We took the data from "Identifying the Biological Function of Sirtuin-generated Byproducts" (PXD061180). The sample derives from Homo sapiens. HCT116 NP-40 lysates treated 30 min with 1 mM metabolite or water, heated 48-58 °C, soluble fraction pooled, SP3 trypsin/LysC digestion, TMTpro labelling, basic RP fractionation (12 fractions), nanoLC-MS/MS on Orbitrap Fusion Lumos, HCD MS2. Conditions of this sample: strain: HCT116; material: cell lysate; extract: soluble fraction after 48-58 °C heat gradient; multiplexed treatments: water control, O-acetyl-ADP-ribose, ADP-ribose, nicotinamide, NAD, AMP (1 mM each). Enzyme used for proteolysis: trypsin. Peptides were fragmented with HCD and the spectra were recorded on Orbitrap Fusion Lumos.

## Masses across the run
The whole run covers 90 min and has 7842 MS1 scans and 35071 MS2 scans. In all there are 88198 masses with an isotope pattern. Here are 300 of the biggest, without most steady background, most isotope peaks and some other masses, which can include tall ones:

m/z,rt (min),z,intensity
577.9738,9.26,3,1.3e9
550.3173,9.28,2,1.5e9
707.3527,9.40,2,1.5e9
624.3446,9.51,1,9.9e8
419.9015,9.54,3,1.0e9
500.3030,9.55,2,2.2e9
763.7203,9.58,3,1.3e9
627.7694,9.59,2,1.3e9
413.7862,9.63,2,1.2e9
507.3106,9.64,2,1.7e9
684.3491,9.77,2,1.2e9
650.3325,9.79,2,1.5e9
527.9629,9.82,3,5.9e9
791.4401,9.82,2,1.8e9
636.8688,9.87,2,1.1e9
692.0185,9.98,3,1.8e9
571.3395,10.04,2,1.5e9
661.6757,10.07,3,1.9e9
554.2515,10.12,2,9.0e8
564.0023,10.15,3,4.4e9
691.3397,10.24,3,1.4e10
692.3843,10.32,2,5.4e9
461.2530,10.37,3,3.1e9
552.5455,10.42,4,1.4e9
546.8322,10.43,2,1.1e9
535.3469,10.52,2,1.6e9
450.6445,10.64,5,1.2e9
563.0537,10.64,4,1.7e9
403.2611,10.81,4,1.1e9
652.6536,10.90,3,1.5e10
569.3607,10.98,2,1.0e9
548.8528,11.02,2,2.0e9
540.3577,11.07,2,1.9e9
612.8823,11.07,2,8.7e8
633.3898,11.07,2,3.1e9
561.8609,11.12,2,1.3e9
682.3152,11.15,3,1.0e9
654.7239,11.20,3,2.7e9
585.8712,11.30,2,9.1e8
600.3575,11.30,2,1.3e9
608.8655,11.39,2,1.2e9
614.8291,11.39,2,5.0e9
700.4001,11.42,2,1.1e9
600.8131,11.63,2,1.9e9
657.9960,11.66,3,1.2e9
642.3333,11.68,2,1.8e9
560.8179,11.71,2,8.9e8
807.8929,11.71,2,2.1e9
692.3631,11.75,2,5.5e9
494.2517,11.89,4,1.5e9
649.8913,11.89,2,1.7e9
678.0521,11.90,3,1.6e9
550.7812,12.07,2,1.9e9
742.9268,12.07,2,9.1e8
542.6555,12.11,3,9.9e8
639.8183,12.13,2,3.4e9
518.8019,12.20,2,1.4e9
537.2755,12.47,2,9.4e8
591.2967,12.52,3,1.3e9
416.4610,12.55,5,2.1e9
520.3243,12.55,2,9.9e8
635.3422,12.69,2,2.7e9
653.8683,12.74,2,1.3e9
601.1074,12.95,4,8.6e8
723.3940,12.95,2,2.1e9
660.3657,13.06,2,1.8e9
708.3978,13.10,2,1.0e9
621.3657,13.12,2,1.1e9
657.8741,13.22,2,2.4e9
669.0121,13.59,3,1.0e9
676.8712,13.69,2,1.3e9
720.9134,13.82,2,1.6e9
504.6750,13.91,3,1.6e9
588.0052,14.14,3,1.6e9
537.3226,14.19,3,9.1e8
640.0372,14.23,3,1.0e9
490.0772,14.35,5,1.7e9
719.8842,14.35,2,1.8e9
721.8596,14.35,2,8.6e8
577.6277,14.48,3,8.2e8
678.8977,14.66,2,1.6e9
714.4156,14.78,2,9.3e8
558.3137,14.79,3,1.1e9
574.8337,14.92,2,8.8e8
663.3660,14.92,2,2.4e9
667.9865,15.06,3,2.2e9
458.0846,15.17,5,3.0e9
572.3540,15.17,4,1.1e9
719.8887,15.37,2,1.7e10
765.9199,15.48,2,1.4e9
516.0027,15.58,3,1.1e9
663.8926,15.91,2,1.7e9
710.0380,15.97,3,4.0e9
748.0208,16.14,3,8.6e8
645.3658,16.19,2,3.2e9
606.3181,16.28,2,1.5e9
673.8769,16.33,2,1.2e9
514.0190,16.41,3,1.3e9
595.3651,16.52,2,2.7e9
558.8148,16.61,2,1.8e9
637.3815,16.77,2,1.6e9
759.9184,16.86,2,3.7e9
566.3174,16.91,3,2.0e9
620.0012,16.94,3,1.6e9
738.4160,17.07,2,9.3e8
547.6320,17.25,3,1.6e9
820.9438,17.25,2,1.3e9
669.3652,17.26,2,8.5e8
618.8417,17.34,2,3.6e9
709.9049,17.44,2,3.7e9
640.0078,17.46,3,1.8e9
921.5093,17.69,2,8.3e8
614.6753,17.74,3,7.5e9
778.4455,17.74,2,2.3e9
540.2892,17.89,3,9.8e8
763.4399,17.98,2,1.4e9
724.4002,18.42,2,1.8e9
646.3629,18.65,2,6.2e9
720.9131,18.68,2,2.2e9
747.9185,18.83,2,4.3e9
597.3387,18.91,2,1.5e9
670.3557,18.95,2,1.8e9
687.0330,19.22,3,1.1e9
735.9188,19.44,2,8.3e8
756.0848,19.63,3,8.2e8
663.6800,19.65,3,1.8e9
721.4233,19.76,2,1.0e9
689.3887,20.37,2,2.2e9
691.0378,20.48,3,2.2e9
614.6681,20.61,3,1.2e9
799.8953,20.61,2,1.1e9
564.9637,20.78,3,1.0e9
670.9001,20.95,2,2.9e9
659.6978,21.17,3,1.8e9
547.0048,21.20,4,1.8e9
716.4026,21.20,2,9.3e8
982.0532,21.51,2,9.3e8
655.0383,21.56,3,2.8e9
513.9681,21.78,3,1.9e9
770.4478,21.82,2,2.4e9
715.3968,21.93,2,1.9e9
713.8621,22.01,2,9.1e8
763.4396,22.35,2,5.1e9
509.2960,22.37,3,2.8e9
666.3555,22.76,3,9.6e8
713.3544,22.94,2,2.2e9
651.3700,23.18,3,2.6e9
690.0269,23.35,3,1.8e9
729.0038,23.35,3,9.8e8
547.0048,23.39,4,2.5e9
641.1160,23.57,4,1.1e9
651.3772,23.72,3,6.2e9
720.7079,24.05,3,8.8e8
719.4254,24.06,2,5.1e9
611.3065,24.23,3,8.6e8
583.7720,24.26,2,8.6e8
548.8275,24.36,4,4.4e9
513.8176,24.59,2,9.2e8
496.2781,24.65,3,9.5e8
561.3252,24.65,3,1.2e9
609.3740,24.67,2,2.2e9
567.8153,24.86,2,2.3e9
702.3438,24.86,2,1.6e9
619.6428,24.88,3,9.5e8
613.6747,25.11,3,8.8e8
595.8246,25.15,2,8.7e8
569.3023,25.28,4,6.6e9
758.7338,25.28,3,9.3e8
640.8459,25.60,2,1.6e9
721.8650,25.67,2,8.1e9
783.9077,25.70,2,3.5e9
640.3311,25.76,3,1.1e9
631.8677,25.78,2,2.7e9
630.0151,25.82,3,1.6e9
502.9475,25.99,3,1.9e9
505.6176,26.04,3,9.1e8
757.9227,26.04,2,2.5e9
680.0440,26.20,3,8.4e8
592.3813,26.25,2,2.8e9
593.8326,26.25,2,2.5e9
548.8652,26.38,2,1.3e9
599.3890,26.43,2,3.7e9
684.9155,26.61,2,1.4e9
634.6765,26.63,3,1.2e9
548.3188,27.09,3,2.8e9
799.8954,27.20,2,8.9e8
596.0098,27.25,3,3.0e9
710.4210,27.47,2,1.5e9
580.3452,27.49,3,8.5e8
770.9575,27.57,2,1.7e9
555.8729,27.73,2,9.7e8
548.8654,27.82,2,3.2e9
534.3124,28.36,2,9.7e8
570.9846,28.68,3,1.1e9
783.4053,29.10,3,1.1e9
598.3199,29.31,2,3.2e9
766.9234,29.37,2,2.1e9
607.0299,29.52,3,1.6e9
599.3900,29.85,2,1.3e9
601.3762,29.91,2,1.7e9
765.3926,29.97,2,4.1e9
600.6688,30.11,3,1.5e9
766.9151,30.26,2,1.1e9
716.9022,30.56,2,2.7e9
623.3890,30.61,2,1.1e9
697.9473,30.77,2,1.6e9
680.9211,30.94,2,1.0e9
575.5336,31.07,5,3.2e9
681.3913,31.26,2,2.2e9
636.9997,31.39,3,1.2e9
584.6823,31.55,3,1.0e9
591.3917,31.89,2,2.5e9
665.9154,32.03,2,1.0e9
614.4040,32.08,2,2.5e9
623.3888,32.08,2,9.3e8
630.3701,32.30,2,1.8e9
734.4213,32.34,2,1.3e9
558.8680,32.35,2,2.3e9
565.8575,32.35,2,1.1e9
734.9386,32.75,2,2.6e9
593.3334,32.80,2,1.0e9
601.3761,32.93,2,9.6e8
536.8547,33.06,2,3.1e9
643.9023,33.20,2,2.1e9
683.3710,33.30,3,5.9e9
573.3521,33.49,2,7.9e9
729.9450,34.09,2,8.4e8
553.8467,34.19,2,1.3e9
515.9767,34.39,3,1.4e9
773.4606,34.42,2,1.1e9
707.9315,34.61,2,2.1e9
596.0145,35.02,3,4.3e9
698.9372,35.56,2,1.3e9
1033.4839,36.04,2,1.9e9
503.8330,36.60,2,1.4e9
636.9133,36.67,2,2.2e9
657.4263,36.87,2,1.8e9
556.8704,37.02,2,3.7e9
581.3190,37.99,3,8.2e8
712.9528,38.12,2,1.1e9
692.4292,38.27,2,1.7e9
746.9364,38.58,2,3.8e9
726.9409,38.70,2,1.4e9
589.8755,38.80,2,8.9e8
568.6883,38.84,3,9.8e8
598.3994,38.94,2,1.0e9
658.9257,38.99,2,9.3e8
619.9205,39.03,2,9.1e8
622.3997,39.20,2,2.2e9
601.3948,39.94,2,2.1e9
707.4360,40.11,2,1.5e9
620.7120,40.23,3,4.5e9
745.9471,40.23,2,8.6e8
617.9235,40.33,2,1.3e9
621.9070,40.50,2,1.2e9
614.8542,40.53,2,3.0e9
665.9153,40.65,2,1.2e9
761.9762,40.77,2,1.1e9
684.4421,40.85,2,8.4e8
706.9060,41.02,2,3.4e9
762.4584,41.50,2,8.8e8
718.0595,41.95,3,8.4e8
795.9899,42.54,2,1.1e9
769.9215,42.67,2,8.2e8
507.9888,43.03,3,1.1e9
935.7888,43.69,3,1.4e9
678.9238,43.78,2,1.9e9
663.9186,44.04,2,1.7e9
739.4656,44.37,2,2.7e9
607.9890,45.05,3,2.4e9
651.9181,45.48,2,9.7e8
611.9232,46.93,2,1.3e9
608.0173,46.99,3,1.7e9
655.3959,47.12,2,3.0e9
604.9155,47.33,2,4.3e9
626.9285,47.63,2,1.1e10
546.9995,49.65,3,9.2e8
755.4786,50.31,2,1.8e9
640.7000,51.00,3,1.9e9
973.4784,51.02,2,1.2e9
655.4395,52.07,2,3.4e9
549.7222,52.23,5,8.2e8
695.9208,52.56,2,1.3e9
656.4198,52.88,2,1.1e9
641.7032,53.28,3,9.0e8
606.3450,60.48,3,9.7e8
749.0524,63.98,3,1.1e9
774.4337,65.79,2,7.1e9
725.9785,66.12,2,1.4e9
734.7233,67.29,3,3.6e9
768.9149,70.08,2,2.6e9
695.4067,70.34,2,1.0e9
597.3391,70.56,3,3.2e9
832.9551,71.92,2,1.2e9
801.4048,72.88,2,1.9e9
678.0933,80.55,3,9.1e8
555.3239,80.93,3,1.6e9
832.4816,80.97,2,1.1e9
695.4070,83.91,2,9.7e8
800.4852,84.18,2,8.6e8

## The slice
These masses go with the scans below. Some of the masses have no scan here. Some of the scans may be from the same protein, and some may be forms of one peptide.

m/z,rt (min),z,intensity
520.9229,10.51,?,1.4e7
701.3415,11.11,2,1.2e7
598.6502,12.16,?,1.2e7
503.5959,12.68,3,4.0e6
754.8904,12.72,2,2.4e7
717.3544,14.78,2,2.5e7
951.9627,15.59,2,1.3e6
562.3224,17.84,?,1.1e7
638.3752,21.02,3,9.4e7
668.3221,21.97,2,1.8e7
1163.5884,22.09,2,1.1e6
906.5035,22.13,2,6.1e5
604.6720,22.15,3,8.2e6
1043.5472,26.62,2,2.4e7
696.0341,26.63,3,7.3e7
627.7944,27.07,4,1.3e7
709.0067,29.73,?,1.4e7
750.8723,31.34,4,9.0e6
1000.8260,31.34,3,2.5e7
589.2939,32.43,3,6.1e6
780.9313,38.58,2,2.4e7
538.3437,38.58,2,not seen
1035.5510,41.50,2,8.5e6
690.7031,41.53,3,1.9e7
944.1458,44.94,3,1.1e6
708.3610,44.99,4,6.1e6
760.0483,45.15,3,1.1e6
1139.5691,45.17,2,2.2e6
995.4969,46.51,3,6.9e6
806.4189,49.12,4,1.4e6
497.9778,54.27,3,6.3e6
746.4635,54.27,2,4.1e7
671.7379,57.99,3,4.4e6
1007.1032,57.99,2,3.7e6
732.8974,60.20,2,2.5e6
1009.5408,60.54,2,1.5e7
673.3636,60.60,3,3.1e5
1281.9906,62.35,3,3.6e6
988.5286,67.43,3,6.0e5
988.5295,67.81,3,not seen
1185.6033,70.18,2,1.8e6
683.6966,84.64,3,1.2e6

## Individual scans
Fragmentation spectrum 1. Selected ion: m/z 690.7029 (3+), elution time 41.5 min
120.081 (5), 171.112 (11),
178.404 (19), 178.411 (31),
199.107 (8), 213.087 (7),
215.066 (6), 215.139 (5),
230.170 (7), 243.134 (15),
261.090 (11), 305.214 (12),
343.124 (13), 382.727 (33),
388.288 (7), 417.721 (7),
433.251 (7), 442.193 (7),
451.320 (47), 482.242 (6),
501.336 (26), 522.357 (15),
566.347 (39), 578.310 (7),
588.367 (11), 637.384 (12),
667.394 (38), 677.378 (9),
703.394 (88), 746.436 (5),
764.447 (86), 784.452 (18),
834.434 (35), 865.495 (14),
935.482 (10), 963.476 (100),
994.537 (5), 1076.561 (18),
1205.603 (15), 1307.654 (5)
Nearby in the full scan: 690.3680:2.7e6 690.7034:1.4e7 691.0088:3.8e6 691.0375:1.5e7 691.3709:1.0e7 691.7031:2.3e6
Best match: [+304.2071]-PVSDMELETPTDK[+304.2071]
P(correct): 99%
Source protein: Multifunctional protein CAD (CAD, P27708)
Annotated peaks: 171.112 int TP-CO, 199.107 int TP, 215.139 int EL-CO, 243.134 int EL, 261.090 int ME, 305.214 whole tag, 382.727 y4 2+, 433.251 y5 2+, 451.320 y1, 501.336 b2, 566.347 y2, 588.367 b3, 667.394 y3, 703.394 b4, 746.436 y4-H2O, 764.447 y4, 834.434 b5, 865.495 y5, 935.482 a6, 963.476 b6, 994.537 y6, 1076.561 b7, 1205.603 b8

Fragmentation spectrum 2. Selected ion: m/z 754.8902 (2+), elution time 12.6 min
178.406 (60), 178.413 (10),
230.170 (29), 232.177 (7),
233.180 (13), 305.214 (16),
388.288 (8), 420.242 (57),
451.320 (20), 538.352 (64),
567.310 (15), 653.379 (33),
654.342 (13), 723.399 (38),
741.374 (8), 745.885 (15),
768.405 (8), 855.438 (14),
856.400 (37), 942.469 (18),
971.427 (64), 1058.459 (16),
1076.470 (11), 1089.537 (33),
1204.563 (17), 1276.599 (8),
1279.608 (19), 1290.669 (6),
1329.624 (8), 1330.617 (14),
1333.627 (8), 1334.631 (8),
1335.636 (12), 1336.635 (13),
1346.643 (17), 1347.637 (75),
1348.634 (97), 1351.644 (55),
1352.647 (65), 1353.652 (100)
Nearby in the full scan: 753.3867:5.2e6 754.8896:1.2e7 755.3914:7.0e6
Best match: [+304.2071]-DFSSDDSK[+304.2071]
P(correct): 99%
Source protein: Arf-GAP with coiled-coil, ANK repeat and PH domain-containing protein 2 (ACAP2, Q15057)
Annotated peaks: 305.214 whole tag, 420.242 b1, 451.320 y1, 538.352 y2, 567.310 b2, 653.379 y3, 654.342 b3, 741.374 b4, 745.885 prec-H2O 2+, 768.405 y4, 855.438 y5, 856.400 b5, 942.469 y6, 971.427 b6, 1058.459 b7, 1089.537 y7

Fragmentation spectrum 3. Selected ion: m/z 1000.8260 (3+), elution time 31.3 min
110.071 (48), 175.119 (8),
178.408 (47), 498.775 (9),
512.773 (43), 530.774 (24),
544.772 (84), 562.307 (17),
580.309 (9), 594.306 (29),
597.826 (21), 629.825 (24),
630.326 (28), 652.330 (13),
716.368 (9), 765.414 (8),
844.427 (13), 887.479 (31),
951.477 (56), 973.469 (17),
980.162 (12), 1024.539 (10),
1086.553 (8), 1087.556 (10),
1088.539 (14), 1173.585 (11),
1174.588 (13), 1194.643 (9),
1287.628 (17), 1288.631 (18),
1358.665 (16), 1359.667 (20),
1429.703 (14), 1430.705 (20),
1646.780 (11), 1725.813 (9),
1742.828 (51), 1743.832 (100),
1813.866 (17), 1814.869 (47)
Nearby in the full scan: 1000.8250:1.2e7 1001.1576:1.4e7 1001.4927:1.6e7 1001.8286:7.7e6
Best match: [+304.2071]-M[+15.9949]AEIGEHVAPSEAANSLEQAQAAAER
P(correct): 99%
Source protein: Multifunctional protein CAD (CAD, P27708)
Annotated peaks: 110.071 imm H, 175.119 y1, 544.772 b7 2+, 594.306 b8 2+, 629.825 b9 2+, 630.326 b9 2+ iso1, 652.330 b3, 716.368 y7, 765.414 b4, 844.427 y8, 887.479 b6-CH4SO, 951.477 b6, 973.469 y9, 1024.539 b7-CH4SO, 1086.553 y10, 1087.556 y10 iso1, 1088.539 b7, 1173.585 y11, 1174.588 y11 iso1, 1194.643 b9-CH4SO, 1287.628 y12, 1288.631 y12 iso1, 1358.665 y13, 1359.667 y13 iso1, 1429.703 y14, 1430.705 y14 iso1, 1725.813 y17-NH3, 1742.828 y17, 1743.832 y17 iso1, 1813.866 y18

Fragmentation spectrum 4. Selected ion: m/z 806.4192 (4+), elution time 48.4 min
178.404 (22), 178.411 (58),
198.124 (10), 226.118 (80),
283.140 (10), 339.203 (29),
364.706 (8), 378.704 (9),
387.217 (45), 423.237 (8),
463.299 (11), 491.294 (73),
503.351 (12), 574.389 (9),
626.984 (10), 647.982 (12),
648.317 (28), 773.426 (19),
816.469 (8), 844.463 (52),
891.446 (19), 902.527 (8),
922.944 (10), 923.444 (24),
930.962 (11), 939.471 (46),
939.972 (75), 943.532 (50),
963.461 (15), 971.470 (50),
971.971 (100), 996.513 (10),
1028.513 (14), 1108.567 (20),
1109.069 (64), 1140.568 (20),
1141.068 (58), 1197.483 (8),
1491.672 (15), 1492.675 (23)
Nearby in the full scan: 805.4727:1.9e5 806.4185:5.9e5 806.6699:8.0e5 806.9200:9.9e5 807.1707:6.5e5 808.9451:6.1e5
Best match: [+304.2071]-WPQGAVPQLPPSAPATSEM[+15.9949]TTTPERPR
P(correct): 60%
Source protein: Multifunctional protein CAD (CAD, P27708), if the peptide is right
Annotated peaks: 283.140 int PQG, 339.203 int PQL, 463.299 a1, 491.294 b1, 647.982 y18 3+, 648.317 y18 3+ iso1, 773.426 b4, 816.469 a5, 844.463 b5, 922.944 y17 2+, 939.471 y18-CH4SO 2+, 939.972 y18-CH4SO 2+ iso1, 943.532 b6, 971.470 y18 2+, 971.971 y18 2+ iso1, 1108.567 y21-CH4SO 2+, 1140.568 y21 2+

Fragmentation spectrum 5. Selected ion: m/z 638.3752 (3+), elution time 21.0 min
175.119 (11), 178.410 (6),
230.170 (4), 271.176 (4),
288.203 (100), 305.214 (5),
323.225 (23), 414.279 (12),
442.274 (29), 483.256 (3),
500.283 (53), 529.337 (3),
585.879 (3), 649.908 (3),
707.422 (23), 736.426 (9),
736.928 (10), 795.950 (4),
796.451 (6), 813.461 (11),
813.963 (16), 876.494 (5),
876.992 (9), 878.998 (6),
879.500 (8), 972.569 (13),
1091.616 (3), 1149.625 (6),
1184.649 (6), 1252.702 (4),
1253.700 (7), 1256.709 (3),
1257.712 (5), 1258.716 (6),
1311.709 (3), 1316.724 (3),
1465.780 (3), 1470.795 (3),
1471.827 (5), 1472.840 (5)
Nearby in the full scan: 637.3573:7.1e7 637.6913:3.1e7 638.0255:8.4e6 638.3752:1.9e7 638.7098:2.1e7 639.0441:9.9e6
Best match: unidentified

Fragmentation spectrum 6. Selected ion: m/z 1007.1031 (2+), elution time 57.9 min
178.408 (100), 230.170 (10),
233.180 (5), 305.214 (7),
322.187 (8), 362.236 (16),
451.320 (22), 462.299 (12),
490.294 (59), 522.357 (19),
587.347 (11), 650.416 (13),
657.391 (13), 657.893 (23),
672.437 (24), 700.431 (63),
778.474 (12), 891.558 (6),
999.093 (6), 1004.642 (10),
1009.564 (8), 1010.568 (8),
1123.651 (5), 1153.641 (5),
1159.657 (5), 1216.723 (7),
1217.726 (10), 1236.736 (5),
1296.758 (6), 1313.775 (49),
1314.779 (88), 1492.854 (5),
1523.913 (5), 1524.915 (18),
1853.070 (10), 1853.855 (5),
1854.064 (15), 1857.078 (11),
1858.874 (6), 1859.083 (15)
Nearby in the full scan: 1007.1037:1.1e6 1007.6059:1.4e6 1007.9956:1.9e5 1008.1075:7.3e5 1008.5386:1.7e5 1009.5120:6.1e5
Best match: [+304.2071]-GQPLPPDLLQQAK[+304.2071]
P(correct): 99%
Source protein: Multifunctional protein CAD (CAD, P27708)
Annotated peaks: 305.214 whole tag, 362.236 b1, 451.320 y1, 462.299 a2, 490.294 b2, 522.357 y2, 587.347 b3, 650.416 y3, 657.391 y9 2+, 672.437 a4, 700.431 b4, 778.474 y4, 891.558 y5, 1004.642 y6, 1009.564 b7, 1010.568 b7 iso1, 1216.723 y8, 1217.726 b9-H2O, 1296.758 y9-NH3, 1313.775 y9, 1523.913 y11

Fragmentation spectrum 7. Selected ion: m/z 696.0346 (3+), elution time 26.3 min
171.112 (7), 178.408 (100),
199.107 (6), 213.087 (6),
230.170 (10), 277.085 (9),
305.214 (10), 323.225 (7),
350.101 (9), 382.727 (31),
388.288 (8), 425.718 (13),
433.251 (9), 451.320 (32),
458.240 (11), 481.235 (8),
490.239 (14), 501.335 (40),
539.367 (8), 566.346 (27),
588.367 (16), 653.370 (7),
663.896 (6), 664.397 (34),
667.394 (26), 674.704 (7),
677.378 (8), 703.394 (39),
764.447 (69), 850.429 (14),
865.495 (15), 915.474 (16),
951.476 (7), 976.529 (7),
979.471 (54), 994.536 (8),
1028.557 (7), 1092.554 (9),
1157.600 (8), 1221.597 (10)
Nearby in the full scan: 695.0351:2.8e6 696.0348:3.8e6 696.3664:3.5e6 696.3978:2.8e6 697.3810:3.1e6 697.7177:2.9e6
Relative to scan 1, the neutral mass is about 16.00 Da heavier. Shared peaks include scan 1's y1, y2, y3, y4, y4 2+, y5, y5 2+ and y6. Moved by the same mass: scan 1's b5 to 850.429, b6 to 979.471, b7 to 1092.554, b8 to 1221.597.
Best match: [+304.2071]-PVSDM[+15.9949]ELETPTDK[+304.2071]
P(correct): 99%
Source protein: Multifunctional protein CAD (CAD, P27708)
Annotated peaks: 171.112 int TP-CO, 199.107 int TP, 277.085 int M[+15.9949]E, 305.214 whole tag, 350.101 int SDM[+15.9949], 382.727 y4 2+, 433.251 y5 2+, 451.320 y1, 501.335 b2, 566.346 y2, 588.367 b3, 667.394 y3, 674.704 prec-CH4SO 3+, 703.394 b4, 764.447 y4, 850.429 b5, 865.495 y5, 915.474 b6-CH4SO, 951.476 a6, 976.529 y6-H2O, 979.471 b6, 994.536 y6, 1028.557 b7-CH4SO, 1092.554 b7, 1157.600 b8-CH4SO, 1221.597 b8

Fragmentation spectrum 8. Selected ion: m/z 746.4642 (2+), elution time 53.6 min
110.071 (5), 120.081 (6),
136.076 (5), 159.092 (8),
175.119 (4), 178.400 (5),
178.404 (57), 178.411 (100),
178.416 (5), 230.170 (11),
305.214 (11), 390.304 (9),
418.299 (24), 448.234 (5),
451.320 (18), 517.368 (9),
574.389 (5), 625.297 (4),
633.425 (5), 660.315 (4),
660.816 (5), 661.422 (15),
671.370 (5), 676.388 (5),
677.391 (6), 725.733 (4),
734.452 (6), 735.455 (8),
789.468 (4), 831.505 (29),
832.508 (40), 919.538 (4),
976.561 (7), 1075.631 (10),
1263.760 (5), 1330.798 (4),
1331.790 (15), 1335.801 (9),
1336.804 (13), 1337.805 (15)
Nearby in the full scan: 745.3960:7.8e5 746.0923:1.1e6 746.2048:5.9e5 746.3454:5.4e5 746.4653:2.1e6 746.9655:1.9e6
Best match: [+304.2071]-LVGSPPWK[+304.2071]
P(correct): 99%
Source protein: RPA-interacting protein (RPAIN, Q86UA6)
Annotated peaks: 159.092 imm W, 305.214 whole tag, 390.304 a1, 418.299 b1, 451.320 y1, 517.368 b2, 574.389 b3, 633.425 a4, 661.422 b4, 734.452 y3, 831.505 y4

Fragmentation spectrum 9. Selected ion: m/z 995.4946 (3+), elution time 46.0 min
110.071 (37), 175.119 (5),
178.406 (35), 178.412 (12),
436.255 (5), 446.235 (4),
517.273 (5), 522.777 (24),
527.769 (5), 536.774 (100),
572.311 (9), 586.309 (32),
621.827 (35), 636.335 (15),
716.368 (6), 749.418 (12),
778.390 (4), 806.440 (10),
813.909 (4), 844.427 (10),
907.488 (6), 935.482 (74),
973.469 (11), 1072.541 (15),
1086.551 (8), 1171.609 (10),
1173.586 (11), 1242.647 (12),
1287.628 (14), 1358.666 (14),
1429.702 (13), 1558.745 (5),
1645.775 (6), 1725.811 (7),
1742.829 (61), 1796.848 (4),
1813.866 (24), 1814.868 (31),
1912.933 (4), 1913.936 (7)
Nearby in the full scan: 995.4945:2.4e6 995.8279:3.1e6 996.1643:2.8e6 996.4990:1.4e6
Compared with scan 3, this peptide measures about 15.99 Da lighter. The peaks in common include that scan's y9, y10, y11, y12, y13, y14, y17 and y18. Shifted by that mass, divided by the ion's charge: scan 3's b3 to 636.335, b4 to 749.418, b6 to 935.482, b7 to 1072.541, b7 2+ to 536.774.
Best match: [+304.2071]-MAEIGEHVAPSEAANSLEQAQAAAER
P(correct): 99%
Source protein: Multifunctional protein CAD (CAD, P27708)
Annotated peaks: 110.071 imm H, 175.119 y1, 436.255 b1, 446.235 y4, 517.273 y5, 527.769 b7-H2O 2+, 536.774 b7 2+, 586.309 b8 2+, 621.827 b9 2+, 636.335 b3, 716.368 y7, 749.418 b4, 778.390 b12 2+, 806.440 b5, 813.909 b13 2+, 844.427 y8, 907.488 a6, 935.482 b6, 973.469 y9, 1072.541 b7, 1086.551 y10, 1171.609 b8, 1173.586 y11, 1242.647 b9, 1287.628 y12, 1358.666 y13, 1429.702 y14, 1558.745 y15, 1645.775 y16, 1725.811 y17-NH3, 1742.829 y17, 1796.848 y18-NH3, 1813.866 y18, 1814.868 y18 iso1, 1912.933 y19, 1913.936 y19 iso1

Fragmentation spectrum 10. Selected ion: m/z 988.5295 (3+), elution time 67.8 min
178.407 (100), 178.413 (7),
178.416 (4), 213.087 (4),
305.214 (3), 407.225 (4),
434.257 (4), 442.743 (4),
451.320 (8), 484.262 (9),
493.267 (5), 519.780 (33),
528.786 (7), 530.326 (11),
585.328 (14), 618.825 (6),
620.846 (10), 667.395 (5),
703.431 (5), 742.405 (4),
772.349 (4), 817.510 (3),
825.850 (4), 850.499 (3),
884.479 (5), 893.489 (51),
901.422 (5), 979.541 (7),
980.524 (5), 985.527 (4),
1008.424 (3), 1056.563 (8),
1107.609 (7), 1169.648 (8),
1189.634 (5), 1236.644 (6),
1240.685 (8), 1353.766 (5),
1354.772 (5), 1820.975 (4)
Best match: [+304.2071]-PQPDAATALAITADSETLPESEK[+304.2071]
P(correct): 99%
Source protein: DNA repair endonuclease XPF (ERCC4, Q92889)
Annotated peaks: 305.214 whole tag, 451.320 y1, 530.326 b2, 667.395 y3, 742.405 b4, 884.479 b6, 893.489 y5, 985.527 b7, 1056.563 b8, 1169.648 b9, 1240.685 b10, 1353.766 b11, 1354.772 b11 iso1

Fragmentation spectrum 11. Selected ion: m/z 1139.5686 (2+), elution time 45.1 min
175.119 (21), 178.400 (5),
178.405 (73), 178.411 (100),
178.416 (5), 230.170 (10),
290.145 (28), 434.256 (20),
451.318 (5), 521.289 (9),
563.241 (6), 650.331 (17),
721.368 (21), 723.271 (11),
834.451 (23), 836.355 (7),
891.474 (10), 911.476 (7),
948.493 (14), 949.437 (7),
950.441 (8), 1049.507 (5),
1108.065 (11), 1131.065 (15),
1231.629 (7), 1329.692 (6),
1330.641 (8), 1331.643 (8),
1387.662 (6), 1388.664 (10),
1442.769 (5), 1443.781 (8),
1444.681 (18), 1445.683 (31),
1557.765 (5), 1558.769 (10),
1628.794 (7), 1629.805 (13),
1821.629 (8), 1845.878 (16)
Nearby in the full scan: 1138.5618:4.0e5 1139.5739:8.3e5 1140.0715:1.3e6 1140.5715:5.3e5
Best match: [+304.2071]-ESEALGGPGQVLIC[+57.0215]ASDDR
P(correct): 99%
Source protein: DNA repair endonuclease XPF (ERCC4, Q92889)
Annotated peaks: 175.119 y1, 290.145 y2, 434.256 b1, 521.289 b2, 563.241 y5, 650.331 b3, 721.368 b4, 723.271 y6, 834.451 b5, 836.355 y7, 891.474 b6, 948.493 b7, 949.437 y8, 950.441 y8 iso1, 1329.692 b11, 1330.641 y12, 1331.643 y12 iso1, 1387.662 y13, 1388.664 y13 iso1, 1442.769 b12, 1443.781 b12 iso1, 1444.681 y14, 1445.683 y14 iso1, 1557.765 y15, 1628.794 y16

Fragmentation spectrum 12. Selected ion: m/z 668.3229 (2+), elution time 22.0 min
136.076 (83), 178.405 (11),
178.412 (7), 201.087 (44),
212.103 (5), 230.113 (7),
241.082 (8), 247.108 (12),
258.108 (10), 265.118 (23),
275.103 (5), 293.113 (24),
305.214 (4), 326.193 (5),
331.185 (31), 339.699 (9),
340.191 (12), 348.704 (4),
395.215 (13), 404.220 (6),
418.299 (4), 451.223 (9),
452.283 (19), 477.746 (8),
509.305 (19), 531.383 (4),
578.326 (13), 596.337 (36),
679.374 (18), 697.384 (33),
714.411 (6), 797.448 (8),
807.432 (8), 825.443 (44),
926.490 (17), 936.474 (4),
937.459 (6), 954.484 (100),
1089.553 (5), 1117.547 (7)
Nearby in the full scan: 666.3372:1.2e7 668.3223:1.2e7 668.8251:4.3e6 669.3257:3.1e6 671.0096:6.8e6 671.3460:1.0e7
Best match: [+304.2071]-FGSTQEYEA
P(correct): 99%
Source protein: Multifunctional protein CAD (CAD, P27708)
Annotated peaks: 136.076 imm Y, 201.087 y2-H2O, 212.103 int TQ-H2O, 230.113 int TQ, 258.108 int QE, 265.118 int EY-CO, 275.103 int EY-H2O, 293.113 int EY, 305.214 whole tag, 452.283 b1, 509.305 b2, 578.326 b3-H2O, 596.337 b3, 679.374 b4-H2O, 697.384 b4, 797.448 a5, 807.432 b5-H2O, 825.443 b5, 926.490 a6, 936.474 b6-H2O, 937.459 b6-NH3, 954.484 b6, 1089.553 a7, 1117.547 b7

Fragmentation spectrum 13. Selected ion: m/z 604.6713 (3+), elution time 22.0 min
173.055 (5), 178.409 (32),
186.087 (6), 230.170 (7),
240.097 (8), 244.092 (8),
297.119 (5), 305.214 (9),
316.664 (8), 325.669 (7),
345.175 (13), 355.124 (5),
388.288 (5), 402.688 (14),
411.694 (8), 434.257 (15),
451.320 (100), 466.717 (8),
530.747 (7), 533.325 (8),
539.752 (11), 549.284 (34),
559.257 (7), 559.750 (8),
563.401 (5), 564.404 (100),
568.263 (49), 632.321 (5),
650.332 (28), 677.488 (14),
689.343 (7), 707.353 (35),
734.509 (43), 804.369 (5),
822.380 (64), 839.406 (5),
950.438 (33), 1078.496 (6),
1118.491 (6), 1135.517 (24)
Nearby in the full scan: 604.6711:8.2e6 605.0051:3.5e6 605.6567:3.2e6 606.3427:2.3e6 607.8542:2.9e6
Best match: [+304.2071]-EDTGDQQGLLK[+304.2071]
P(correct): 99%
Source protein: Chromatin assembly factor 1 subunit A (CHAF1A, Q13111)
Annotated peaks: 173.055 int GD, 186.087 int QG, 244.092 int DQ, 305.214 whole tag, 434.257 b1, 451.320 y1, 549.284 b2, 564.404 y2, 632.321 b3-H2O, 650.332 b3, 677.488 y3, 689.343 b4-H2O, 707.353 b4, 734.509 y4, 804.369 b5-H2O, 822.380 b5, 950.438 b6, 1078.496 b7, 1118.491 b8-NH3, 1135.517 b8

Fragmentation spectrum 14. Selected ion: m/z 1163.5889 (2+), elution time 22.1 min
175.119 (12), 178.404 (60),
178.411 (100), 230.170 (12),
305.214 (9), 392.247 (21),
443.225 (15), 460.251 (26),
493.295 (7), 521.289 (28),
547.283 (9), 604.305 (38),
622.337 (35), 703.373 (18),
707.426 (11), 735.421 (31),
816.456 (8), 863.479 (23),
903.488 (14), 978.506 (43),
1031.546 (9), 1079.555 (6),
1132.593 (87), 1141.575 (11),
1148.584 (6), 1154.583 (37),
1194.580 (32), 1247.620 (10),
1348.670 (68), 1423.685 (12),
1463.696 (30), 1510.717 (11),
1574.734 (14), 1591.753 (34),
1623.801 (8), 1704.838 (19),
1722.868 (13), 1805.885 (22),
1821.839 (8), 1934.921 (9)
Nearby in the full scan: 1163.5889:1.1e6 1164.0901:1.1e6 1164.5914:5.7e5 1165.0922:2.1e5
Best match: [+304.2071]-SETIQDTDTQSLVGSPSTR
P(correct): 99%
Source protein: Rho guanine nucleotide exchange factor 12 (ARHGEF12, Q9NZN5)
Annotated peaks: 175.119 y1, 305.214 whole tag, 392.247 b1, 443.225 y4-NH3, 460.251 y4, 493.295 a2, 521.289 b2, 547.283 y5, 604.305 y6, 622.337 b3, 703.373 y7, 707.426 a4, 735.421 b4, 816.456 y8, 863.479 b5, 903.488 y9, 978.506 b6, 1031.546 y10, 1079.555 b7, 1132.593 y11, 1154.583 prec-H2O 2+, 1194.580 b8, 1247.620 y12, 1348.670 y13, 1423.685 b10, 1463.696 y14, 1510.717 b11, 1574.734 y15-NH3, 1591.753 y15, 1623.801 b12, 1704.838 y16, 1722.868 b13, 1805.885 y17, 1934.921 y18

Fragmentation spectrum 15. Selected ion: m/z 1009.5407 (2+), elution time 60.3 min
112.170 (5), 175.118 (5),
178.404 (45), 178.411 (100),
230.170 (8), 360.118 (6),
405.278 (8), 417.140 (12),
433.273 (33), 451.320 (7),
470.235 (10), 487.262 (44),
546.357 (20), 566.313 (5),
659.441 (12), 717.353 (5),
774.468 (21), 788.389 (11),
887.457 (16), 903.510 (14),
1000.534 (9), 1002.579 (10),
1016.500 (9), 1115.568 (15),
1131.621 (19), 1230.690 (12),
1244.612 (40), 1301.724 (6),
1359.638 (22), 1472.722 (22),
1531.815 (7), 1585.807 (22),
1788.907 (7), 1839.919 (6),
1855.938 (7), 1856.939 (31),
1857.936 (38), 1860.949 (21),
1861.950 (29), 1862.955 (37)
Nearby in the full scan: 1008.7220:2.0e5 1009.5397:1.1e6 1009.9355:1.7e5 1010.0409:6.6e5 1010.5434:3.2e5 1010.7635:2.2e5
Best match: [+304.2071]-QLLDEVEVATEPAGSR
P(correct): 99%
Source protein: Immunoglobulin-binding protein 1 (IGBP1, P78318)
Annotated peaks: 175.118 y1, 405.278 a1, 433.273 b1, 470.235 y5-NH3, 487.262 y5, 546.357 b2, 659.441 b3, 717.353 y7, 774.468 b4, 788.389 y8, 887.457 y9, 903.510 b5, 1000.534 prec-H2O 2+, 1002.579 b6, 1016.500 y10, 1115.568 y11, 1131.621 b7, 1230.690 b8, 1244.612 y12, 1301.724 b9, 1359.638 y13, 1472.722 y14, 1531.815 b11, 1585.807 y15

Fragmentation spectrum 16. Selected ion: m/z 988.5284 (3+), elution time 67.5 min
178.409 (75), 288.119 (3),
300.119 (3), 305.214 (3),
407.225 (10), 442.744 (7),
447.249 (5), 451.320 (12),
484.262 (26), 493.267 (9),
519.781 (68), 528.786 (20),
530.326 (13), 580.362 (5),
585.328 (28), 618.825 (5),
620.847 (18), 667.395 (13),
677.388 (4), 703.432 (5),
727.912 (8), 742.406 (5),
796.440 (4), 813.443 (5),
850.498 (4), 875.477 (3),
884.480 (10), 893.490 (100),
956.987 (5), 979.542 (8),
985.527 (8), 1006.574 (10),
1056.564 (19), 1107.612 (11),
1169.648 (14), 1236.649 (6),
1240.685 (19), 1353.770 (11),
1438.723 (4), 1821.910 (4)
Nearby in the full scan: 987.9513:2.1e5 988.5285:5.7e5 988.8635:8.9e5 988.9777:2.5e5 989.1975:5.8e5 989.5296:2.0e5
The same precursor as scan 10 and at about the same time. The peaks in common include that scan's b7, b8, b9, b10, b11, y1, y3 and y5.
Best match: [+304.2071]-PQPDAATALAITADSETLPESEK[+304.2071]
P(correct): 99%
Source protein: DNA repair endonuclease XPF (ERCC4, Q92889)
Annotated peaks: 288.119 int TAD, 305.214 whole tag, 447.249 y5 2+, 451.320 y1, 530.326 b2, 580.362 y2, 667.395 y3, 742.406 b4, 796.440 y4, 813.443 b5, 875.477 y5-H2O, 884.480 b6, 893.490 y5, 985.527 b7, 1006.574 y6, 1056.564 b8, 1107.612 y7, 1169.648 b9, 1240.685 b10, 1353.770 b11, 1438.723 y10

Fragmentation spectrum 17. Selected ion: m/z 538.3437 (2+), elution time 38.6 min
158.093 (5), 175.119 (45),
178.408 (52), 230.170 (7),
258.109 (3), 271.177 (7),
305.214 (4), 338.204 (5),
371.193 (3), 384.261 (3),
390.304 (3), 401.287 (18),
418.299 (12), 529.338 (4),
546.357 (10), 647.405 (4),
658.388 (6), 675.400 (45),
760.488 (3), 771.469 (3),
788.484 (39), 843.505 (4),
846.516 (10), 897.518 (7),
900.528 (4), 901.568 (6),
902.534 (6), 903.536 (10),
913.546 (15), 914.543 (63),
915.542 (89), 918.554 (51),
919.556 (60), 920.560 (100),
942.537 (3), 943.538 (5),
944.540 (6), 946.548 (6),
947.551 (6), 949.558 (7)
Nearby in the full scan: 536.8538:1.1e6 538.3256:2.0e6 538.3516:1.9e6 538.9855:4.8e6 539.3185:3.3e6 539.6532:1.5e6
Best match: [+304.2071]-LGAELIR
P(correct): 70%
Next best: [+304.2071]-IGAELLR [15%]; [+304.2071]-IGAELIR [15%]
Source protein: Epidermal growth factor receptor kinase substrate 8-like protein 1 (EPS8L1, Q8TE68) (or a close relative)
Annotated peaks for the leading candidate: 158.093 y1-NH3, 175.119 y1, 258.109 int GAE, 271.177 y2-NH3, 305.214 whole tag, 371.193 int GAEL, 384.261 y3-NH3, 390.304 a1, 401.287 y3, 418.299 b1, 529.338 prec-H2O 2+, 546.357 b3, 647.405 a4, 658.388 y6, 675.400 b4, 760.488 a5, 788.484 b5, 901.568 b6

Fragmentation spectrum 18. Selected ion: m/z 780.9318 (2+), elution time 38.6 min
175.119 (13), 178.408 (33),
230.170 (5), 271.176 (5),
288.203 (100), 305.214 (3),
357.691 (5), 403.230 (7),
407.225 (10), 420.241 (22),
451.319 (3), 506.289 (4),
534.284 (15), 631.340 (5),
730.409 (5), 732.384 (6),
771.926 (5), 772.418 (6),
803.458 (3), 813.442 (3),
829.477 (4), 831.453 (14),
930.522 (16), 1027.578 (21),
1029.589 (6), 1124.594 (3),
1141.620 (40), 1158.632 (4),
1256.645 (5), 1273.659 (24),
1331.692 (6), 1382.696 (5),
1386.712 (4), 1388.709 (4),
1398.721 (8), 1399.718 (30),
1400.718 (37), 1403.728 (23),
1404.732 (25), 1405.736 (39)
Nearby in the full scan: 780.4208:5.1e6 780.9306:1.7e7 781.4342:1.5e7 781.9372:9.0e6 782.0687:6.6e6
Best match: [+304.2071]-DNPTVVVEDLR
P(correct): 99%
Source protein: Arf-GAP with coiled-coil, ANK repeat and PH domain-containing protein 2 (ACAP2, Q15057)
Annotated peaks: 175.119 y1, 271.176 y2-NH3, 288.203 y2, 305.214 whole tag, 403.230 y3, 420.241 b1, 506.289 a2, 534.284 b2, 631.340 b3, 730.409 y6, 732.384 b4, 771.926 prec-H2O 2+, 772.418 prec-NH3 2+, 803.458 a5, 813.442 b5-H2O, 829.477 y7, 831.453 b5, 930.522 b6, 1027.578 y9, 1029.589 b7, 1124.594 y10-NH3, 1141.620 y10, 1158.632 b8, 1273.659 b9

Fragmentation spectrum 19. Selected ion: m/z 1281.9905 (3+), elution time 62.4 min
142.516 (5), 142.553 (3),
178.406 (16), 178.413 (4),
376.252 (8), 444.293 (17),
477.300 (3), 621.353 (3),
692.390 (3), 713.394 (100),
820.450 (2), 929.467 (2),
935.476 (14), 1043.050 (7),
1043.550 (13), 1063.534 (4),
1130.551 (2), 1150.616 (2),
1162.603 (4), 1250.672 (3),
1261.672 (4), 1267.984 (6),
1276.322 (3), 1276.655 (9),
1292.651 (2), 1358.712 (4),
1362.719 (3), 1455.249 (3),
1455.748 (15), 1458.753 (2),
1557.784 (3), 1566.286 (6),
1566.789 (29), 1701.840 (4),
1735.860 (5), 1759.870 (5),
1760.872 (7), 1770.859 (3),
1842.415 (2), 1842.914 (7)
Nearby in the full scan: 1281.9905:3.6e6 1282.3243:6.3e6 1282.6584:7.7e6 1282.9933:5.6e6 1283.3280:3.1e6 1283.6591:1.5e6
Best match: [+304.2071]-ATGSAQDGAVVTPSRPLGDTLTVSEAETDPGDVLGR
P(correct): 90%
Source protein: Rho guanine nucleotide exchange factor 12 (ARHGEF12, Q9NZN5)
Annotated peaks: 376.252 b1, 444.293 y4, 477.300 b2, 621.353 b4, 692.390 b5, 713.394 y7, 820.450 b6, 929.467 y9, 935.476 b7, 1043.050 b19 2+, 1043.550 b19 2+ iso1, 1063.534 b9, 1162.603 b10, 1261.672 b11, 1276.322 prec-NH3 3+, 1276.655 prec-NH3 3+ iso1, 1362.719 b12, 1455.249 y29 2+, 1557.784 b29-NH3 2+, 1566.286 b29 2+, 1759.870 y17, 1760.872 y17 iso1

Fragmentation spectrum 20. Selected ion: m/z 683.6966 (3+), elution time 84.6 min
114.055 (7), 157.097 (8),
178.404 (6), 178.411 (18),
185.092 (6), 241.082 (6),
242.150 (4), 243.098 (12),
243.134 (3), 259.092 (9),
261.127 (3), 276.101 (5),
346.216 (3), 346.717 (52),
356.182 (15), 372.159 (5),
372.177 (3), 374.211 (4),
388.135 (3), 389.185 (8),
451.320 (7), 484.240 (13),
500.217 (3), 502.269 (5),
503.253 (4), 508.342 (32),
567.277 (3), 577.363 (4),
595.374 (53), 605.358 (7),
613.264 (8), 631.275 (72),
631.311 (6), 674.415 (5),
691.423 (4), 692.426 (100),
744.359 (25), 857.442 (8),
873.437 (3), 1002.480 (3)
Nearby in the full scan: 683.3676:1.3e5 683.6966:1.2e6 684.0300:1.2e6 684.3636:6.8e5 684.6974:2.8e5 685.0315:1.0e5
Best match: [+42.0106]-AELQM[+15.9949]LLEEEIPSGK[+304.2071]
P(correct): 99%
Source protein: Abl interactor 1 (ABI1, Q8IZP0)
Annotated peaks: 114.055 b1, 157.097 int PS-CO, 185.092 int PS, 241.082 int EE-H2O, 242.150 int LQ, 243.098 b2, 243.134 int EL, 259.092 int EE, 261.127 int M[+15.9949]L, 276.101 int QM[+15.9949], 346.717 y4 2+, 356.182 b3, 372.177 int LEE, 374.211 int M[+15.9949]LL, 388.135 int EEE, 389.185 int LQM[+15.9949], 451.320 y1, 484.240 b4, 502.269 int LQM[+15.9949]L, 503.253 int M[+15.9949]LLE, 508.342 y2, 567.277 b5-CH4SO, 577.363 y3-H2O, 595.374 y3, 613.264 b5-H2O, 631.275 b5, 674.415 y4-H2O, 692.426 y4, 744.359 b6, 857.442 b7

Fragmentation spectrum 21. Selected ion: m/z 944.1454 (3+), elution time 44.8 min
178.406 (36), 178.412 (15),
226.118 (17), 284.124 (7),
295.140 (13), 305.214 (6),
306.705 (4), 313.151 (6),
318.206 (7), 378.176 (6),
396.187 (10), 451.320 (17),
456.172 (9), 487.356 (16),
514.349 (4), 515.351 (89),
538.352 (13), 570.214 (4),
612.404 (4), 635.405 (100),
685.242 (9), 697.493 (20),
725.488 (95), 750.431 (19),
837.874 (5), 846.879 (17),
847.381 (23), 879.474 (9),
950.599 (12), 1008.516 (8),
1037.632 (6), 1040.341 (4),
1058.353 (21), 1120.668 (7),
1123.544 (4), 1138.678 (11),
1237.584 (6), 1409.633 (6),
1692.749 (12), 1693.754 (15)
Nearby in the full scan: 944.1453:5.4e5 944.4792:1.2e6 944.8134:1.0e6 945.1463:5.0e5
Best match: [+304.2071]-PIPLPQSTPGEGDNDEEDPSK[+304.2071]
P(correct): 99%
Source protein: Rho guanine nucleotide exchange factor 12 (ARHGEF12, Q9NZN5)
Annotated peaks: 226.118 int PQ, 284.124 int PGE, 295.140 int PQS-H2O, 305.214 whole tag, 313.151 int PQS, 318.206 y3 2+, 451.320 y1, 456.172 int PGEGD, 487.356 a2, 515.351 b2, 538.352 y2, 570.214 int PGEGDN, 612.404 b3, 635.405 y3, 697.493 a4, 725.488 b4, 750.431 y4, 837.874 y13-H2O 2+, 846.879 y13 2+, 847.381 y13 2+ iso1, 879.474 y5, 950.599 b6, 1008.516 y6, 1037.632 b7, 1120.668 b8-H2O, 1123.544 y7, 1138.678 b8, 1237.584 y8, 1409.633 y10, 1692.749 y13, 1693.754 y13 iso1

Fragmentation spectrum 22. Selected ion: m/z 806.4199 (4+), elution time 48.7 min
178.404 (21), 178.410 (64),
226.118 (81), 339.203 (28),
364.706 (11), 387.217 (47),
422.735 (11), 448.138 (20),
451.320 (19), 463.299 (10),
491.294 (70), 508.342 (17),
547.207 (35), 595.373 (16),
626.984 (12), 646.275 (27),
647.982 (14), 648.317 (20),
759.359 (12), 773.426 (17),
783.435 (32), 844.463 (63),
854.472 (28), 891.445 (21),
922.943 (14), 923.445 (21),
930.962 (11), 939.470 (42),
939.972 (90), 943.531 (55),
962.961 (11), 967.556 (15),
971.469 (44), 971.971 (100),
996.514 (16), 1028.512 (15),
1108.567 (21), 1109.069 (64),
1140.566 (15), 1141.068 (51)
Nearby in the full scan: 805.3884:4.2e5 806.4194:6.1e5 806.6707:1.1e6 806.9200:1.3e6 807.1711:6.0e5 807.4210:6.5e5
Best match: [+304.2071]-WPQGAVPQLPPSAPATSEM[+15.9949]TTTPERPR
P(correct): 60%
Source protein: Multifunctional protein CAD (CAD, P27708), if the peptide is right
Annotated peaks: 339.203 int PQL, 463.299 a1, 491.294 b1, 647.982 y18 3+, 648.317 y18 3+ iso1, 773.426 b4, 844.463 b5, 922.943 y17 2+, 923.445 y17 2+ iso1, 939.470 y18-CH4SO 2+, 939.972 y18-CH4SO 2+ iso1, 943.531 b6, 962.961 y18-NH3 2+, 971.469 y18 2+, 971.971 y18 2+ iso1, 1108.567 y21-CH4SO 2+, 1140.566 y21 2+

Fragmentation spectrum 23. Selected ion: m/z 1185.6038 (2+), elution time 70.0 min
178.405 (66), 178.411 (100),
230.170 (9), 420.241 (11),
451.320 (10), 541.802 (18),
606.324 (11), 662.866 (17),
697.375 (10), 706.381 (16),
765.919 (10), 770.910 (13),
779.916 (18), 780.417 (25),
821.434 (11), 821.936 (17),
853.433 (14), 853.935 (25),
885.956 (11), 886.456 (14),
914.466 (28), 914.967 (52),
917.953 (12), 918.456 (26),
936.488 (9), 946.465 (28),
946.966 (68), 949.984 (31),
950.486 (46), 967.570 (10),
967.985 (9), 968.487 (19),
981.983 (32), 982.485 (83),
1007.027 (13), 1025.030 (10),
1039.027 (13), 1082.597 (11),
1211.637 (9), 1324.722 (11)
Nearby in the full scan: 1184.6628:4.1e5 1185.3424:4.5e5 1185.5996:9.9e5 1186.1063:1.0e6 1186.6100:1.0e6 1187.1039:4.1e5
Best match: [+304.2071]-DK[+304.2071]DDELSFM[+15.9949]EGAIIY
P(correct): 99%
Source protein: Abl interactor 1 (ABI1, Q8IZP0)
Annotated peaks: 420.241 b1, 697.375 b7-H2O 2+, 706.381 b7 2+, 770.910 b8-H2O 2+, 779.916 b8 2+, 780.417 b8 2+ iso1, 853.433 b9 2+, 853.935 b9 2+ iso1, 917.953 b10 2+, 946.465 b11 2+, 967.570 b3, 981.983 b12 2+, 982.485 y9-CH4SO, 1082.597 b4, 1211.637 b5, 1324.722 b6

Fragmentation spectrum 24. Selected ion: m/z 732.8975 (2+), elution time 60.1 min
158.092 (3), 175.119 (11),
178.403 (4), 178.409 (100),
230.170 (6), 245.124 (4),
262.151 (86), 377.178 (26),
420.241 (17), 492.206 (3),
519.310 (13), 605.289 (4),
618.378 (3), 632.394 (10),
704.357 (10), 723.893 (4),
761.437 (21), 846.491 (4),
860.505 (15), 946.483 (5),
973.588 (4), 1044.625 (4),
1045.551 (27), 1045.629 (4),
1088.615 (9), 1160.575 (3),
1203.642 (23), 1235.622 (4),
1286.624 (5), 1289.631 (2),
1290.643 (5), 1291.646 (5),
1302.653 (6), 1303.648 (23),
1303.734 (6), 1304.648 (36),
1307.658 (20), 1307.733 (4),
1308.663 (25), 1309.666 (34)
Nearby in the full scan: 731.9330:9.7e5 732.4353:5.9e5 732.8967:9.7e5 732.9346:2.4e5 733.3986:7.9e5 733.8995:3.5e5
Best match: [+304.2071]-DVLEVLDDSR
P(correct): 99%
Source protein: Epidermal growth factor receptor kinase substrate 8-like protein 1 (EPS8L1, Q8TE68)
Annotated peaks: 158.092 y1-NH3, 175.119 y1, 245.124 y2-NH3, 262.151 y2, 377.178 y3, 420.241 b1, 492.206 y4, 519.310 b2, 605.289 y5, 632.394 b3, 704.357 y6, 723.893 prec-H2O 2+, 761.437 b4, 860.505 b5, 946.483 y8, 973.588 b6, 1045.551 y9, 1088.615 b7, 1203.642 b8

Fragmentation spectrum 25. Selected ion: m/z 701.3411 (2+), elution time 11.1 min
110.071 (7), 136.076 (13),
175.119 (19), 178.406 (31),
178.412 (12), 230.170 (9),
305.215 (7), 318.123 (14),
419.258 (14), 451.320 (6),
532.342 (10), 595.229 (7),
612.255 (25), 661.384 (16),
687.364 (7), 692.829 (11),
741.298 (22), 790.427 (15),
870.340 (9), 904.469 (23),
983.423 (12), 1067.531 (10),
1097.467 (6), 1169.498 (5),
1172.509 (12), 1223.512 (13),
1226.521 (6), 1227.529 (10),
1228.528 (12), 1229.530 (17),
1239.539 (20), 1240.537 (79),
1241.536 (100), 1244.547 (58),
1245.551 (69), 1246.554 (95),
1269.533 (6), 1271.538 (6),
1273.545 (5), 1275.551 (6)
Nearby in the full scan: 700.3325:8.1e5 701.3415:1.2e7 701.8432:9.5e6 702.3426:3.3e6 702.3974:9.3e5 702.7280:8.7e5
Best match: [+304.2071]-DLQENYC[+57.0215]R
P(correct): 99%
Source protein: Hepatocyte growth factor (HGF, P14210)
Annotated peaks: 136.076 imm Y, 175.119 y1, 305.215 whole tag, 318.123 y2-NH3, 595.229 y4-NH3, 612.255 y4, 661.384 b3, 692.829 prec-NH3 2+, 741.298 y5, 790.427 b4, 904.469 b5, 1067.531 b6

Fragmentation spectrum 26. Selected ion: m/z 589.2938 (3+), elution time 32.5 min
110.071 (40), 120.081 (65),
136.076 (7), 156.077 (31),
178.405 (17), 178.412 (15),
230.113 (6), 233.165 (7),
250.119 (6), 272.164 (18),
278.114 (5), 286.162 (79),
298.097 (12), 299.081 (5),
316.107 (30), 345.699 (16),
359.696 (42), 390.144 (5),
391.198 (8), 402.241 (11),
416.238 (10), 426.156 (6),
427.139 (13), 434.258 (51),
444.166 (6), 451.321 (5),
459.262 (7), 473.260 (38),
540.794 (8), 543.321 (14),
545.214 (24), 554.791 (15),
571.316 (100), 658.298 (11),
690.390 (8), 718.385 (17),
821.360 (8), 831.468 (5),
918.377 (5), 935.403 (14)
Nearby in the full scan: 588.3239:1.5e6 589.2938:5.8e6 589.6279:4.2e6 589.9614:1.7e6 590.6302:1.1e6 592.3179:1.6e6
Best match: [+304.2071]-EHFINYLTQC[+57.0215]H
P(correct): 99%
Source protein: Immunoglobulin-binding protein 1 (IGBP1, P78318)
Annotated peaks: 110.071 imm H, 120.081 imm F, 136.076 imm Y, 156.077 y1, 230.113 int TQ, 250.119 int NY-CO, 278.114 int NY, 286.162 b2 2+, 298.097 y2-H2O, 316.107 y2, 359.696 b3 2+, 390.144 int TQC[+57.0215], 391.198 int INY, 416.238 b4 2+, 426.156 y3-H2O, 427.139 y3-NH3, 434.258 b1, 444.166 y3, 473.260 b5 2+, 543.321 a2, 545.214 y4, 554.791 b6 2+, 571.316 b2, 658.298 y5, 690.390 a3, 718.385 b3, 821.360 y6, 831.468 b4, 918.377 y7-NH3, 935.403 y7

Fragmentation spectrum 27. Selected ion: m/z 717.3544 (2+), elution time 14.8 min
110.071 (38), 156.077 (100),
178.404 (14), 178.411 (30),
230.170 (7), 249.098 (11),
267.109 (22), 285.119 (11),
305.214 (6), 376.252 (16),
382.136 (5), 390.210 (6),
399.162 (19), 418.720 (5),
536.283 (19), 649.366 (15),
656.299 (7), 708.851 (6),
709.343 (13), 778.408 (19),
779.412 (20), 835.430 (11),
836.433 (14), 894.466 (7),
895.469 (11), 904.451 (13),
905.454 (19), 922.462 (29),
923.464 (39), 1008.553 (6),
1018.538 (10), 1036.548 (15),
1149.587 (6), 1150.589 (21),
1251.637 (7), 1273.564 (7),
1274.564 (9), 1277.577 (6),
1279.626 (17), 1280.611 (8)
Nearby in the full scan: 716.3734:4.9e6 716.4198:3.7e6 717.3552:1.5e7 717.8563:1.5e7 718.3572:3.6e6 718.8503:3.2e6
Best match: [+304.2071]-AC[+57.0215]LEGSINEH
P(correct): 99%
Source protein: RPA-interacting protein (RPAIN, Q86UA6)
Annotated peaks: 110.071 imm H, 156.077 y1, 267.109 y2-H2O, 285.119 y2, 305.214 whole tag, 376.252 b1, 382.136 y3-NH3, 399.162 y3, 536.283 b2, 649.366 b3, 656.299 y6, 778.408 b4, 835.430 b5, 894.466 a6, 904.451 b6-H2O, 922.462 b6, 1149.587 b8

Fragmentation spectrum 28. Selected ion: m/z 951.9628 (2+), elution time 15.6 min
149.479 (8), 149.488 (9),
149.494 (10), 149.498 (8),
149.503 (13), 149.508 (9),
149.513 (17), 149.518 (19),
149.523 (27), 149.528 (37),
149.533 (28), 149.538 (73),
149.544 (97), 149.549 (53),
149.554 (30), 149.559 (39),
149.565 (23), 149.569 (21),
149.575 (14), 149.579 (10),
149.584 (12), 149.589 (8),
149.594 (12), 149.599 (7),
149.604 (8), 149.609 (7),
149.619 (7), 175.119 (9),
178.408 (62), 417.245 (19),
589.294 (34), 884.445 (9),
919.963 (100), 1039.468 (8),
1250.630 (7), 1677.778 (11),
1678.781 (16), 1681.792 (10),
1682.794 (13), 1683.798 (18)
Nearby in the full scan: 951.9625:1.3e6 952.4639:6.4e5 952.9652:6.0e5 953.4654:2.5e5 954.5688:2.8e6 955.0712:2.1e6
Best match: [+304.2071]-GAAM[+15.9949]NVAYTDGDLER
P(correct): 60%
Source protein: Multifunctional protein CAD (CAD, P27708), if the peptide is right
Annotated peaks: 175.119 y1, 417.245 y3, 589.294 y5, 919.963 prec-CH4SO 2+, 1039.468 y9, 1250.630 b10-CH4SO

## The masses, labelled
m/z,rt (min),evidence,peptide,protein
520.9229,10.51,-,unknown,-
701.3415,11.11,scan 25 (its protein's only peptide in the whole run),[+304.2071]-DLQENYC[+57.0215]R,HGF (rests on one peptide)
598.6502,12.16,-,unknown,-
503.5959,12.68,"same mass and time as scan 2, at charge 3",[+304.2071]-DFSSDDSK[+304.2071],ACAP2
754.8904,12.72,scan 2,[+304.2071]-DFSSDDSK[+304.2071],ACAP2
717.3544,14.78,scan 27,[+304.2071]-AC[+57.0215]LEGSINEH,RPAIN
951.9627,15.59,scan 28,[+304.2071]-GAAM[+15.9949]NVAYTDGDLER (uncertain),"CAD, if the peptide is right"
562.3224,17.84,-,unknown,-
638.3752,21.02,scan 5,unknown,-
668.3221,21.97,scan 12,[+304.2071]-FGSTQEYEA,CAD
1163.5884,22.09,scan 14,[+304.2071]-SETIQDTDTQSLVGSPSTR,ARHGEF12
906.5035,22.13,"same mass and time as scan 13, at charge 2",[+304.2071]-EDTGDQQGLLK[+304.2071],CHAF1A
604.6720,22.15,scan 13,[+304.2071]-EDTGDQQGLLK[+304.2071],CHAF1A
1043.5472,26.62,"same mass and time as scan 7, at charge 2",[+304.2071]-PVSDM[+15.9949]ELETPTDK[+304.2071],CAD
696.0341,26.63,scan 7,[+304.2071]-PVSDM[+15.9949]ELETPTDK[+304.2071],CAD
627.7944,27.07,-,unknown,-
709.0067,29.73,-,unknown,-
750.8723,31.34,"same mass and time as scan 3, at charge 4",[+304.2071]-M[+15.9949]AEIGEHVAPSEAANSLEQAQAAAER,CAD
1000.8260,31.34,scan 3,[+304.2071]-M[+15.9949]AEIGEHVAPSEAANSLEQAQAAAER,CAD
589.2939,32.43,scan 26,[+304.2071]-EHFINYLTQC[+57.0215]H,IGBP1
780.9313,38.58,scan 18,[+304.2071]-DNPTVVVEDLR,ACAP2
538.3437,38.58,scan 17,[+304.2071]-LGAELIR (I or L uncertain),EPS8L1 (or a close relative)
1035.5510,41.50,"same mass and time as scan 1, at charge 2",[+304.2071]-PVSDMELETPTDK[+304.2071],CAD
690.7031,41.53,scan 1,[+304.2071]-PVSDMELETPTDK[+304.2071],CAD
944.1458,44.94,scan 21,[+304.2071]-PIPLPQSTPGEGDNDEEDPSK[+304.2071],ARHGEF12
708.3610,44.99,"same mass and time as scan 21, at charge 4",[+304.2071]-PIPLPQSTPGEGDNDEEDPSK[+304.2071],ARHGEF12
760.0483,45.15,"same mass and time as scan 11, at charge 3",[+304.2071]-ESEALGGPGQVLIC[+57.0215]ASDDR,ERCC4
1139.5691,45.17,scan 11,[+304.2071]-ESEALGGPGQVLIC[+57.0215]ASDDR,ERCC4
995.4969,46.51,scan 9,[+304.2071]-MAEIGEHVAPSEAANSLEQAQAAAER,CAD
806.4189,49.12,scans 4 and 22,[+304.2071]-WPQGAVPQLPPSAPATSEM[+15.9949]TTTPERPR (uncertain),"CAD, if the peptide is right"
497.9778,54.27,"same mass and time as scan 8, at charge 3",[+304.2071]-LVGSPPWK[+304.2071],RPAIN
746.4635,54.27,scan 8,[+304.2071]-LVGSPPWK[+304.2071],RPAIN
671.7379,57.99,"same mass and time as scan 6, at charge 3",[+304.2071]-GQPLPPDLLQQAK[+304.2071],CAD
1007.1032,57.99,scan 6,[+304.2071]-GQPLPPDLLQQAK[+304.2071],CAD
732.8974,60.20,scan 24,[+304.2071]-DVLEVLDDSR,EPS8L1
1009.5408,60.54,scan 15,[+304.2071]-QLLDEVEVATEPAGSR,IGBP1
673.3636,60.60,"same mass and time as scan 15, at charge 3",[+304.2071]-QLLDEVEVATEPAGSR,IGBP1
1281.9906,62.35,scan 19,[+304.2071]-ATGSAQDGAVVTPSRPLGDTLTVSEAETDPGDVLGR,ARHGEF12
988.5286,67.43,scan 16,[+304.2071]-PQPDAATALAITADSETLPESEK[+304.2071],ERCC4
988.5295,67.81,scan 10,[+304.2071]-PQPDAATALAITADSETLPESEK[+304.2071],ERCC4
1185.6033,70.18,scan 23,[+304.2071]-DK[+304.2071]DDELSFM[+15.9949]EGAIIY,ABI1
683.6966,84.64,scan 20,[+42.0106]-AELQM[+15.9949]LLEEEIPSGK[+304.2071],ABI1

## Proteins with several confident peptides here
- Scans 1, 3, 6, 7, 9 and 12: 4 peptides of Multifunctional protein CAD (CAD, P27708). These scans cover residues 522-547, 796-808, 855-867 and 2152-2160 of its 2225 residues. Scans 4, 22 and 28 may belong here too.
- Scans 2 and 18: 2 peptides of Arf-GAP with coiled-coil, ANK repeat and PH domain-containing protein 2 (ACAP2, Q15057). These scans cover residues 249-256 and 304-314 of its 778 residues.
- Scans 8 and 27: 2 peptides of RPA-interacting protein (RPAIN, Q86UA6). These scans cover residues 15-22 and 174-183 of its 219 residues.
- Scans 10, 11 and 16: 2 peptides of DNA repair endonuclease XPF (ERCC4, Q92889). These scans cover residues 397-415 and 821-843 of its 916 residues.
- Scans 14, 19 and 21: 3 peptides of Rho guanine nucleotide exchange factor 12 (ARHGEF12, Q9NZN5). These scans cover residues 256-291, 327-345 and 1141-1161 of its 1544 residues.
- Scans 15 and 26: 2 peptides of Immunoglobulin-binding protein 1 (IGBP1, P78318). These scans cover residues 21-36 and 107-117 of its 339 residues.
- Scans 17 and 24: 2 peptides of Epidermal growth factor receptor kinase substrate 8-like protein 1 (EPS8L1, Q8TE68). These scans cover residues 142-148 and 503-512 of its 723 residues. 1 of the peptides could also come from a close relative.
- Scans 20 and 23: 2 peptides of Abl interactor 1 (ABI1, Q8IZP0). These scans cover residues 2-16 and 460-474 of its 508 residues.